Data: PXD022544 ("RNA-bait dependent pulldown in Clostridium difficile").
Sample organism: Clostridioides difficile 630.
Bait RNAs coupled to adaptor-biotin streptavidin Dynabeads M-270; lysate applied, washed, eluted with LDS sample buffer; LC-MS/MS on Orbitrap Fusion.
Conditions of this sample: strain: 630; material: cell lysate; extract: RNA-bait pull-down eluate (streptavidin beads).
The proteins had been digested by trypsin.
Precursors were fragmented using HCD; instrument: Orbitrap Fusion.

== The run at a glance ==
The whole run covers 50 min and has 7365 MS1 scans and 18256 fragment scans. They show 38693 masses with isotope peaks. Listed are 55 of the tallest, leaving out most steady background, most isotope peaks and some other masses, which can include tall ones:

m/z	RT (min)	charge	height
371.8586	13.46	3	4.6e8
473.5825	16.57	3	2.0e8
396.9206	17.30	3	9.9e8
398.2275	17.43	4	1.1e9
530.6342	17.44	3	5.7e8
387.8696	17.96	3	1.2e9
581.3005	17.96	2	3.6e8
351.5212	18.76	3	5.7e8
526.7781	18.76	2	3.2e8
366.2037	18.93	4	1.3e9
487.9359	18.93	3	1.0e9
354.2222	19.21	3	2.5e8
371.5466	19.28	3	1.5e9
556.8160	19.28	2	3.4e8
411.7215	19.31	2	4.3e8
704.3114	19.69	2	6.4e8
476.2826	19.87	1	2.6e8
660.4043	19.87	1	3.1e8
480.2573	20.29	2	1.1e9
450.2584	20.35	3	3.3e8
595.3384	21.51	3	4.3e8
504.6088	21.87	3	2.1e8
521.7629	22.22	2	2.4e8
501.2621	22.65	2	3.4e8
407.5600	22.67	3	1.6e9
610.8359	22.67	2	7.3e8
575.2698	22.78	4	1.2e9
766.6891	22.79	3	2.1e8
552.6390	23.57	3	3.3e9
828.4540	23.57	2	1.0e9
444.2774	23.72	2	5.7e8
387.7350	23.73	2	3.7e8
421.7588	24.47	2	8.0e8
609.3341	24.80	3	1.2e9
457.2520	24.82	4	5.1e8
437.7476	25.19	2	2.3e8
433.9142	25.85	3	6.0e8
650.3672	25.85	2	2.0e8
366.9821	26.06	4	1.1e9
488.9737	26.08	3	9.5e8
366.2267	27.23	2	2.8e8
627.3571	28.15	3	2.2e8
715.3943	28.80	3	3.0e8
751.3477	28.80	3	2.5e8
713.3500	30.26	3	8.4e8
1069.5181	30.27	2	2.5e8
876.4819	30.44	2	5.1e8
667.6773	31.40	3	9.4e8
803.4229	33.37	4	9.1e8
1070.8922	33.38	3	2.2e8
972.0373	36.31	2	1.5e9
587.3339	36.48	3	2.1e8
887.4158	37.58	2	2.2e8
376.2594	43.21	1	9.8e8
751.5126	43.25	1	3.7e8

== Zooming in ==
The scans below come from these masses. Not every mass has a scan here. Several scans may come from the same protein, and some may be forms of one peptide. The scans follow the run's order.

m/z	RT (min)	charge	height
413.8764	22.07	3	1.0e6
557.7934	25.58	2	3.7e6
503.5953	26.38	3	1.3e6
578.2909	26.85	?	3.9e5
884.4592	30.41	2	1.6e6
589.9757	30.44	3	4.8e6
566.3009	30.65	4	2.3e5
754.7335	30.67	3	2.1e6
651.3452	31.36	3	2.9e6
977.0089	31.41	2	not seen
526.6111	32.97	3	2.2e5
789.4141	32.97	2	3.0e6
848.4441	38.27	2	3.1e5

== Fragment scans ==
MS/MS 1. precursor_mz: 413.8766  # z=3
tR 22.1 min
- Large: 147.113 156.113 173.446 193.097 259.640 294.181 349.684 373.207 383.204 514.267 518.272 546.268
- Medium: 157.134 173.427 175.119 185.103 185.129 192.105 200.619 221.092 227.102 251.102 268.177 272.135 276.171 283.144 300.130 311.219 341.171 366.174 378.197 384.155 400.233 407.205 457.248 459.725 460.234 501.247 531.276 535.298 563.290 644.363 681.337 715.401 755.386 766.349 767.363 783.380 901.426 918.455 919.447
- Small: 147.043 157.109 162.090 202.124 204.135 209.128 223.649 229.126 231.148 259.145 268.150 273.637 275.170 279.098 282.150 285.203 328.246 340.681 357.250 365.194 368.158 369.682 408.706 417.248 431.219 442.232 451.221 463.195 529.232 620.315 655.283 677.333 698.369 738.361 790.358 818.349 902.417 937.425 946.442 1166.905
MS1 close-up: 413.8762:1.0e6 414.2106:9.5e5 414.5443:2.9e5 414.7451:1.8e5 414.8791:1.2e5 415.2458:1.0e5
Peaks accounted for: 147.113 y1 +K; 294.181 y2 +F; 457.248 y3 +Y; 229.126 y3++; 514.267 y4 +G; 677.333 y5 +Y; 285.203 b2 +KR; 400.233 b3 +D; 200.619 b3++; 563.290 b4 +Y; 282.150 b4++; 783.380 b6 +YG; 946.442 b7 +Y; 276.171 y2-H2O; 268.177 b2-NH3; 383.204 b3-NH3; 192.105 b3-NH3++; 546.268 b4-NH3; 273.637 b4-NH3++; 766.349 b6-NH3; 535.298 a4; 755.386 a6; 620.315 precursor++; 368.158 int. GYF; 384.155 int. YYG
Proposed sequence: KRDYYGYFK - firm
Source protein: Protein translocase subunit SecA 2 (secA2, Q183M9)

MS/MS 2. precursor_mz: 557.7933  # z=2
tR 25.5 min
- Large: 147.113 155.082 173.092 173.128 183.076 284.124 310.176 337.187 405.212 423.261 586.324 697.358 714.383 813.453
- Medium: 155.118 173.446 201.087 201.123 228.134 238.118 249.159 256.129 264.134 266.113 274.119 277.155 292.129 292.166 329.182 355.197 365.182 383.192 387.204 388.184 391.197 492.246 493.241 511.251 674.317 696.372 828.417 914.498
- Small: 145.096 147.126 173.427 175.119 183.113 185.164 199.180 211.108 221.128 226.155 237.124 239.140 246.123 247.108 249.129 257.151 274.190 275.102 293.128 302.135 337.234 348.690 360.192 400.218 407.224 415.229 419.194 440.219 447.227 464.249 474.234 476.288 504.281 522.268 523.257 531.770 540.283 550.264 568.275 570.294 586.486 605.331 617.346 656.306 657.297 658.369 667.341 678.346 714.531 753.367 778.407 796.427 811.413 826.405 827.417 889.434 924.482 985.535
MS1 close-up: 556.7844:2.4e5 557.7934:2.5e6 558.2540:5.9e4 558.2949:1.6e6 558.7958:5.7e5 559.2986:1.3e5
Peaks accounted for: 147.113 y1 +K; 310.176 y2 +Y; 423.261 y3 +L; 586.324 y4 +Y; 714.383 y5 +Q; 813.453 y6 +V; 914.498 y7 +T; 985.535 y8 +A; 201.087 b2 +EA; 302.135 b3 +T; 292.166 y2-H2O; 697.358 y5-NH3; 796.427 y6-NH3; 183.076 b2-H2O; 284.124 b3-H2O; 383.192 b4-H2O; 511.251 b5-H2O; 674.317 b6-H2O; 173.092 a2; 173.128 int. TV-CO; 183.113 int. TV-H2O; 201.123 int. TV; 228.134 int. VQ; 249.159 int. YL-CO; 264.134 int. QY-CO; 277.155 int. YL; 292.129 int. QY; 329.182 int. TVQ; 391.197 int. VQY; 400.218 int. ATVQ; 405.212 int. QYL; 440.219 int. YLY; 492.246 int. TVQY; 504.281 int. VQYL; 568.275 int. QYLY
Proposed sequence: EATVQYLYK - firm
Source protein: Protein translocase subunit SecA 2 (secA2, Q183M9)

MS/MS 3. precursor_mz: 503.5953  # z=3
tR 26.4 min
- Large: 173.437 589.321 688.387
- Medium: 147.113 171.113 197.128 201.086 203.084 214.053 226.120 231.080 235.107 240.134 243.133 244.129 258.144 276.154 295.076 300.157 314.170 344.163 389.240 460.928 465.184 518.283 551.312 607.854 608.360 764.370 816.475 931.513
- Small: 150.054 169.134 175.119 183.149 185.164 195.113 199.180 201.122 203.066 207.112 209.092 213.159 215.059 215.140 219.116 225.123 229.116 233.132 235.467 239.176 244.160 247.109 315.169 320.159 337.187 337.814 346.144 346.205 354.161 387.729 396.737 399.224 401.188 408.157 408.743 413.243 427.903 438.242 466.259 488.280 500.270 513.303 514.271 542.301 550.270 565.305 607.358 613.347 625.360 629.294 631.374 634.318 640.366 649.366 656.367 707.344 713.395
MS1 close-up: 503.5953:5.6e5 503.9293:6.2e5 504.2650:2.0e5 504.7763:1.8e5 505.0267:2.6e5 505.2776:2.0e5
Peaks accounted for: 147.113 y1 +K; 276.154 y2 +E; 389.240 y3 +L; 518.283 y4 +E; 589.321 y5 +A; 688.387 y6 +V; 816.475 y7 +K; 408.743 y7++; 931.513 y8 +D; 466.259 y8++; 551.312 y10++ +GI; 607.854 y11++ +L; 295.076 b2 +M(+15.99)M(+15.99); 408.157 b3 +L; 465.184 b4 +G; 258.144 y2-H2O; 500.270 y4-H2O; 542.301 y10-H2O++; 231.080 b2-CH4SO; 344.163 b3-CH4SO; 401.188 b4-CH4SO; 514.271 b5-CH4SO; 629.294 b6-CH4SO; 300.157 int. VAE; 314.170 int. AEL; 399.224 int. LGID; 413.243 int. VAEL; 608.360 y11++ isotope
Proposed sequence: M(+15.99)M(+15.99)LGIDKVAELEK - tentative; M(+15.99)M(+15.99)IGIDKVAELEK - tentative
Source protein: Protein translocase subunit SecA 2 (secA2, Q183M9)

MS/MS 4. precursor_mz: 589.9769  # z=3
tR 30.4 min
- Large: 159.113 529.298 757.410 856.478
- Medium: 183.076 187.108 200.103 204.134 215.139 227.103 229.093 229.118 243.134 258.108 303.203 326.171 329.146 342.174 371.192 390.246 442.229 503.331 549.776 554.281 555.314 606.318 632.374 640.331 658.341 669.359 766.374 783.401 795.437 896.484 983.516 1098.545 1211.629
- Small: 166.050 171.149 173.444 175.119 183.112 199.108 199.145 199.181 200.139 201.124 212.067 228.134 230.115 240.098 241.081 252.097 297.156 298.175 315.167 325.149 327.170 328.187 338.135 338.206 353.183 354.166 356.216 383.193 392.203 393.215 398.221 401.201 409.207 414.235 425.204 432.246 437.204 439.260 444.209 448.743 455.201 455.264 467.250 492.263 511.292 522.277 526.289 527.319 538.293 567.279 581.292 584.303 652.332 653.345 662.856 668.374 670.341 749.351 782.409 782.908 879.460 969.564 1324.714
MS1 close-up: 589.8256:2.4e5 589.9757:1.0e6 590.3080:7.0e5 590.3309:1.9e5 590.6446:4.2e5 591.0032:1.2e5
Peaks accounted for: 175.119 y1 +R; 390.246 y3 +SK; 503.331 y4 +I; 632.374 y5 +E; 795.437 y6 +Y; 398.221 y6++; 896.484 y7 +T; 448.743 y7++; 983.516 y8 +S; 492.263 y8++; 1098.545 y9 +D; 549.776 y9++; 1211.629 y10 +I; 606.318 y10++; 1324.714 y11 +I; 662.856 y11++; 187.108 b2 +SV; 315.167 b3 +Q; 444.209 b4 +E; 879.460 y7-NH3; 782.409 y13-H2O++; 297.156 b3-H2O; 653.345 b6-NH3; 159.113 a2; 584.303 precursor-NH3+++; 338.206 int. EII-H2O; 353.183 int. QEI-H2O; 356.216 int. EII; 371.192 int. QEI; 782.908 y13-H2O++ isotope
Proposed sequence: SVQEIIDSTYEISKR - firm
Source protein: Protein translocase subunit SecA 2 (secA2, Q183M9)

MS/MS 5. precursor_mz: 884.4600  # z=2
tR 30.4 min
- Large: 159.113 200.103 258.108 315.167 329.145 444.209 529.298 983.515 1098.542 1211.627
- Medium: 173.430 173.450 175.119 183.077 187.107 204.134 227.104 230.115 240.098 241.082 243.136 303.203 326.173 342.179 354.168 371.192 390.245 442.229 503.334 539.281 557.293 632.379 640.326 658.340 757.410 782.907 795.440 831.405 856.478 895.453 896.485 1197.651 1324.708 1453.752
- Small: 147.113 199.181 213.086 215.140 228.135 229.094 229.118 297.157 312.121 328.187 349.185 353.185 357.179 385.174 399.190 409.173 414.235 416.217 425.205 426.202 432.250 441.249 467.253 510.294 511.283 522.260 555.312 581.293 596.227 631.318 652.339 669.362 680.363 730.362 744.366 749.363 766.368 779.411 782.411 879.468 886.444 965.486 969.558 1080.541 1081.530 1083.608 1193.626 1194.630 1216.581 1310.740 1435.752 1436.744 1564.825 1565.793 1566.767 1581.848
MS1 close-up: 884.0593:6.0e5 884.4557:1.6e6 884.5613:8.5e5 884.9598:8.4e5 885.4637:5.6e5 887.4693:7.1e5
The same neutral mass as scan 4, at another charge and at about the same time. The peaks in common include scan 4's y4, y5, y6, y7, y8, y9, y10 and y11.
Peaks accounted for: 175.119 y1 +R; 390.245 y3 +SK; 503.334 y4 +I; 632.379 y5 +E; 795.440 y6 +Y; 896.485 y7 +T; 983.515 y8 +S; 1098.542 y9 +D; 1211.627 y10 +I; 1324.708 y11 +I; 1453.752 y12 +E; 187.107 b2 +SV; 315.167 b3 +Q; 444.209 b4 +E; 557.293 b5 +I; 1080.541 y9-H2O; 1193.626 y10-H2O; 1435.752 y12-H2O; 782.411 y13-H2O++; 297.157 b3-H2O; 426.202 b4-H2O; 539.281 b5-H2O; 159.113 a2; 416.217 a4; 529.298 a5; 215.140 int. EI-CO; 228.135 int. VQ; 229.118 int. ID; 230.115 int. QE-CO; 240.098 int. QE-H2O; 243.136 int. EI; 258.108 int. QE; 357.179 int. VQE; 371.192 int. QEI; 782.907 y13-H2O++ isotope; 1436.744 y12-H2O isotope
Proposed sequence: SVQEIIDSTYEISKR - firm
Source protein: Protein translocase subunit SecA 2 (secA2, Q183M9)

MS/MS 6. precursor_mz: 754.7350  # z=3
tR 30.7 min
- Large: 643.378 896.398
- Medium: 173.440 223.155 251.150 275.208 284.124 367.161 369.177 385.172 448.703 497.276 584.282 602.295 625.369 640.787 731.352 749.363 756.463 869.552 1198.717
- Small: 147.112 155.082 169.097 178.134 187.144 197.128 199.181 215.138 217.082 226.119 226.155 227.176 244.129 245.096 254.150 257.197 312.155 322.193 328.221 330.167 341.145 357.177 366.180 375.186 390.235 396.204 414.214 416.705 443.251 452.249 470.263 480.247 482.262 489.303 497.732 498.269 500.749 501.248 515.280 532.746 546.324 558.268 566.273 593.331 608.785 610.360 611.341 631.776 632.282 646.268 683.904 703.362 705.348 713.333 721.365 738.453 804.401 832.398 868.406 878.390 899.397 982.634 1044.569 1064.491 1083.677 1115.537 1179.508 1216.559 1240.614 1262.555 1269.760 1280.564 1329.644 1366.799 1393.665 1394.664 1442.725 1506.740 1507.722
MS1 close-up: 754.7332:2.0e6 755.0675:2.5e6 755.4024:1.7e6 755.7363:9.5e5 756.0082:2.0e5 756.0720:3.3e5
Peaks accounted for: 147.112 y1 +K; 275.208 y2 +K; 390.235 y3 +D; 489.303 y4 +V; 546.324 y5 +G; 643.378 y6 +P; 322.193 y6++; 756.463 y7 +I; 869.552 y8 +L; 982.634 y9 +L; 1083.677 y10 +T; 1198.717 y11 +D; 1269.760 y12 +A; 1366.799 y13 +P; 683.904 y13++; 251.150 b2 +HL; 414.214 b3 +Y; 501.248 b4 +S; 602.295 b5 +T; 749.363 b6 +F; 375.186 b6++; 896.398 b7 +M(+15.99); 448.703 b7++; 1064.491 b9 +PA; 532.746 b9++; 1179.508 b10 +D; 1280.564 b11 +T; 640.787 b11++; 1393.665 b12 +L; 1506.740 b13 +L; 257.197 y2-H2O; 625.369 y6-H2O; 738.453 y7-H2O; 396.204 b3-H2O; 584.282 b5-H2O; 731.352 b6-H2O; 366.180 b6-H2O++; 832.398 b7-CH4SO; 878.390 b7-H2O; 1216.559 b11-CH4SO; 1262.555 b11-H2O; 631.776 b11-H2O++; 1329.644 b12-CH4SO; 1442.725 b13-CH4SO; 223.155 a2; 721.365 a6; 868.406 a7; 155.082 int. PG; 169.097 int. PA; 187.144 int. TL-CO; 197.128 int. TL-H2O; 199.181 int. LL-CO; 215.138 int. TL; 217.082 int. DT; 227.176 int. LL; 244.129 int. DK; 245.096 int. M(+15.99)P; 254.150 int. PGV; 284.124 int. PAD; 312.155 int. DTL-H2O; 328.221 int. TLL; 330.167 int. DTL; 369.177 int. PGVD; 385.172 int. PADT; 443.251 int. DTLL; 497.276 int. PGVDK; 611.341 int. PADTLL; 632.282 b11-H2O++ isotope; 1394.664 b12 isotope
Proposed sequence: HLYSTFM(+15.99)PADTLLIPGVDKK - firm
Source protein: Protein translocase subunit SecA 2 (secA2, Q183M9)

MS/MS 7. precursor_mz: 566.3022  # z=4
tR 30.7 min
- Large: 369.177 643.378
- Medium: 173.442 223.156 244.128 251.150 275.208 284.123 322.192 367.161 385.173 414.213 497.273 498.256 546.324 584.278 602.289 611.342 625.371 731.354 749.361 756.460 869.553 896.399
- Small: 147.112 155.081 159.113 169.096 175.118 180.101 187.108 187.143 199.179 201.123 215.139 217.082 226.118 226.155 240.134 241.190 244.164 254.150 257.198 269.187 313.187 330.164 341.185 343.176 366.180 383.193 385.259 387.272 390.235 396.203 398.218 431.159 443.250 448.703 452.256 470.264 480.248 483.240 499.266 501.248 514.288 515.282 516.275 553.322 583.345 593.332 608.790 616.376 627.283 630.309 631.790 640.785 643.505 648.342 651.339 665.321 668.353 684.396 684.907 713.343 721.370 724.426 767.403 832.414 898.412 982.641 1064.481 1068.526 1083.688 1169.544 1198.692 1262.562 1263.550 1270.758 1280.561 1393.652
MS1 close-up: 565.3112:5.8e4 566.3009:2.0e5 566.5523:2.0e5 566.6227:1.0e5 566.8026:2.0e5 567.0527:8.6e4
Same neutral mass as scan 6, in a different charge state and at about the same time. Recurring here: that scan's y5, y6, y6++, y7, y8, y9, y10 and y11.
Peaks accounted for: 147.112 y1 +K; 275.208 y2 +K; 390.235 y3 +D; 546.324 y5 +GV; 643.378 y6 +P; 322.192 y6++; 756.460 y7 +I; 869.553 y8 +L; 982.641 y9 +L; 1083.688 y10 +T; 1198.692 y11 +D; 251.150 b2 +HL; 414.213 b3 +Y; 501.248 b4 +S; 602.289 b5 +T; 749.361 b6 +F; 896.399 b7 +M(+15.99); 448.703 b7++; 1064.481 b9 +PA; 1280.561 b11 +DT; 640.785 b11++; 1393.652 b12 +L; 257.198 y2-H2O; 187.108 y3-NH3++; 625.371 y6-H2O; 313.187 y6-H2O++; 396.203 b3-H2O; 483.240 b4-H2O; 584.278 b5-H2O; 731.354 b6-H2O; 366.180 b6-H2O++; 1262.562 b11-H2O; 223.156 a2; 721.370 a6; 155.081 int. PG; 169.096 int. PA; 187.143 int. TL-CO; 215.139 int. TL; 217.082 int. DT; 244.128 int. DK; 254.150 int. PGV; 284.123 int. PAD; 330.164 int. DTL; 369.177 int. PGVD; 385.173 int. PADT; 431.159 int. M(+15.99)PAD; 443.250 int. DTLL; 497.273 int. PGVDK; 498.256 int. PADTL; 611.342 int. PADTLL
Proposed sequence: HLYSTFM(+15.99)PADTLLIPGVDKK - firm
Source protein: Protein translocase subunit SecA 2 (secA2, Q183M9)

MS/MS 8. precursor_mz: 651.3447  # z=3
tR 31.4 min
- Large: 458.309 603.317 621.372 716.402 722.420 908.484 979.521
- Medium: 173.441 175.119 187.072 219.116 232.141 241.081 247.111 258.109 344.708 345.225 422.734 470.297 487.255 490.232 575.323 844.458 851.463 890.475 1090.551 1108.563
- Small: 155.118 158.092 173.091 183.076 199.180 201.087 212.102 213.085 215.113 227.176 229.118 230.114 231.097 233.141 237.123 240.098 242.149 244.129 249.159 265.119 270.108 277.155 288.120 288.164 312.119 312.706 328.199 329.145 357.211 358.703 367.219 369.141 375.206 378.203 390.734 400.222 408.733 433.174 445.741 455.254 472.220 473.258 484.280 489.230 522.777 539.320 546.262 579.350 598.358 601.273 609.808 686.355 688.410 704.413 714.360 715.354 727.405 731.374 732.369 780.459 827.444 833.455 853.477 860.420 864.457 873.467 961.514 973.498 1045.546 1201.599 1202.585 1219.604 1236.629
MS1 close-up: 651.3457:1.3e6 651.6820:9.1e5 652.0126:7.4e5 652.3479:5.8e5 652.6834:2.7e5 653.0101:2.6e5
Peaks accounted for: 175.119 y1 +R; 232.141 y2 +G; 345.225 y3 +I; 458.309 y4 +L; 621.372 y5 +Y; 722.420 y6 +T; 851.463 y7 +E; 908.484 y8 +G; 979.521 y9 +A; 1108.563 y10 +E; 1236.629 y11 +Q; 247.111 b2 +M(+15.99)V; 375.206 b3 +K; 490.232 b4 +D; 603.317 b5 +I; 716.402 b6 +I; 358.703 b6++; 844.458 b7 +Q; 422.734 b7++; 973.498 b8 +E; 487.255 b8++; 522.777 b9++ +A; 158.092 y1-NH3; 215.113 y2-NH3; 328.199 y3-NH3; 704.413 y6-H2O; 833.455 y7-H2O; 890.475 y8-H2O; 445.741 y8-H2O++; 961.514 y9-H2O; 1090.551 y10-H2O; 1219.604 y11-NH3; 609.808 y11-H2O++; 472.220 b4-H2O; 539.320 b5-CH4SO; 780.459 b7-CH4SO; 219.116 a2; 575.323 a5; 688.410 a6; 173.091 int. EA-CO; 183.076 int. EA-H2O; 187.072 int. GE; 199.180 int. II-CO; 201.087 int. EA; 213.085 int. ET-H2O; 227.176 int. II; 229.118 int. DI; 230.114 int. QE-CO; 231.097 int. ET; 237.123 int. TY-CO; 240.098 int. QE-H2O; 242.149 int. IQ; 244.129 int. KD; 249.159 int. YL-CO; 258.109 int. QE; 265.119 int. TY; 270.108 int. GET-H2O; 277.155 int. YL; 288.120 int. GET; 329.145 int. QEA; 357.211 int. KDI; 378.203 int. TYL; 470.297 int. KDII; 484.280 int. IIQE
Proposed sequence: M(+15.99)VKDIIQEAGETYLIGR - firm
Source protein: Protein translocase subunit SecA 2 (secA2, Q183M9)

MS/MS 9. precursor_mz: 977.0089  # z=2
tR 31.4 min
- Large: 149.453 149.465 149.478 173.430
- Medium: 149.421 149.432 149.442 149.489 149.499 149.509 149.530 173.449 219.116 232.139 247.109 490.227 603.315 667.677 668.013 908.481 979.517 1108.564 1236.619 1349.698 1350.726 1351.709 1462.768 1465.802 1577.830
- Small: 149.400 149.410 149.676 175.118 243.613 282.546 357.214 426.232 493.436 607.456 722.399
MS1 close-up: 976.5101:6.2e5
Peaks accounted for: 175.118 y1 +R; 232.139 y2 +G; 908.481 y8; 979.517 y9 +A; 1108.564 y10 +E; 1236.619 y11 +Q; 1349.698 y12 +I; 1462.768 y13 +I; 247.109 b2 +M(+15.99)V; 490.227 b4 +KD; 603.315 b5 +I; 426.232 b4-CH4SO; 219.116 a2; 357.214 int. KDI
Proposed sequence: M(+15.99)VKDIIQEAGETYLIGR picked at isotope +1 - good
Source protein: Protein translocase subunit SecA 2 (secA2, Q183M9)

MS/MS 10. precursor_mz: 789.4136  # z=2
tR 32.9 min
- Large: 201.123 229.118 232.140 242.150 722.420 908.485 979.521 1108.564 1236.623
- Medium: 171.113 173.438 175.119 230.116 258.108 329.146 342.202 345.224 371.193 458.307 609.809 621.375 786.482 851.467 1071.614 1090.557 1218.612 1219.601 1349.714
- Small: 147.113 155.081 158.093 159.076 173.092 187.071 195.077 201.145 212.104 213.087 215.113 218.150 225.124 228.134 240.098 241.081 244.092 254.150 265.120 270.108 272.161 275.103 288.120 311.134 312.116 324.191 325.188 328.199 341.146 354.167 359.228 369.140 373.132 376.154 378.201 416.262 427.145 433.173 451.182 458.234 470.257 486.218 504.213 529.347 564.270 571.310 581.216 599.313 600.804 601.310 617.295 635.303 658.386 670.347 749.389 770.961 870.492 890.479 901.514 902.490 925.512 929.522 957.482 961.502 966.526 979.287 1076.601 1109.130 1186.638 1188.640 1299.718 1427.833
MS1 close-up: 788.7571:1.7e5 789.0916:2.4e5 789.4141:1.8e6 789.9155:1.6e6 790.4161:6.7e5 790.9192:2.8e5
Compared with scan 8, the neutral mass is about 374.20 Da lighter. Recurring here: scan 8's y4, y5, y6, y7, y8, y9, y10 and y11. Moved by the same mass: that scan's b5 to 229.118 (b2 here), b6 to 342.202 (b3 here), b7 to 470.257 (b4 here).
Peaks accounted for: 175.119 y1 +R; 232.140 y2 +G; 345.224 y3 +I; 458.307 y4 +L; 621.375 y5 +Y; 722.420 y6 +T; 851.467 y7 +E; 908.485 y8 +G; 979.521 y9 +A; 1108.564 y10 +E; 1236.623 y11 +Q; 1349.714 y12 +I; 229.118 b2 +DI; 342.202 b3 +I; 470.257 b4 +Q; 670.347 b6 +EA; 158.093 y1-NH3; 215.113 y2-NH3; 328.199 y3-NH3; 890.479 y8-H2O; 961.502 y9-H2O; 1090.557 y10-H2O; 1218.612 y11-H2O; 1219.601 y11-NH3; 609.809 y11-H2O++; 324.191 b3-H2O; 201.123 a2; 159.076 int. GE-CO; 171.113 int. IG; 187.071 int. GE; 230.116 int. QE-CO; 240.098 int. QE-H2O; 242.150 int. IQ; 258.108 int. QE; 265.120 int. TY; 270.108 int. GET-H2O; 288.120 int. GET; 311.134 int. QEA-H2O; 329.146 int. QEA; 371.193 int. IQE; 378.201 int. TYL; 451.182 int. GETY
Proposed sequence: DIIQEAGETYLIGR - firm
Source protein: Protein translocase subunit SecA 2 (secA2, Q183M9)

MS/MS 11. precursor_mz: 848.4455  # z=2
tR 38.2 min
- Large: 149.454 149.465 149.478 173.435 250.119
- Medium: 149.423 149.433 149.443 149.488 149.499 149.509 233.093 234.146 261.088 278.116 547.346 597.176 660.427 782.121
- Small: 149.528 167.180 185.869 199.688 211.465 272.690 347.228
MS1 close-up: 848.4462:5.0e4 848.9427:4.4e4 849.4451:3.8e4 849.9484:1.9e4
Peaks accounted for: 234.146 y2 +SK; 347.228 y3 +L; 547.346 y5 +SI; 660.427 y6 +L; 278.116 b2 +NY; 261.088 b2-NH3; 250.119 a2
Proposed sequence: NYTSDDLNILSILSK - good
Source protein: Sporulation stage II, protein E (CD630_26850, Q183C1)

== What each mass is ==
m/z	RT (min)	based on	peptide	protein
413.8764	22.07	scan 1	KRDYYGYFK	secA2
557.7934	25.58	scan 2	EATVQYLYK	secA2
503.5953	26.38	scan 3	M(+15.99)M(+15.99)LGIDKVAELEK (I or L uncertain)	secA2
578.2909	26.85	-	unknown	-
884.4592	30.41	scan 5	SVQEIIDSTYEISKR	secA2
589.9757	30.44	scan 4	SVQEIIDSTYEISKR	secA2
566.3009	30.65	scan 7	HLYSTFM(+15.99)PADTLLIPGVDKK	secA2
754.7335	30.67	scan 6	HLYSTFM(+15.99)PADTLLIPGVDKK	secA2
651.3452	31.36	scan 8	M(+15.99)VKDIIQEAGETYLIGR	secA2
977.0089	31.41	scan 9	M(+15.99)VKDIIQEAGETYLIGR picked at isotope +1	secA2
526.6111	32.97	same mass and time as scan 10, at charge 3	DIIQEAGETYLIGR	secA2
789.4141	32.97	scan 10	DIIQEAGETYLIGR	secA2
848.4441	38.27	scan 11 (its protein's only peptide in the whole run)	NYTSDDLNILSILSK	Sporulation stage II, protein E (Q183C1) (rests on one peptide)

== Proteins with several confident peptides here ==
- Scans 1, 2, 3, 4, 5, 6, 7, 8, 9 and 10: 7 peptides of Protein translocase subunit SecA 2 (secA2, Q183M9). These scans cover residues 636-696, 703-715 and 771-779 of its 781 residues.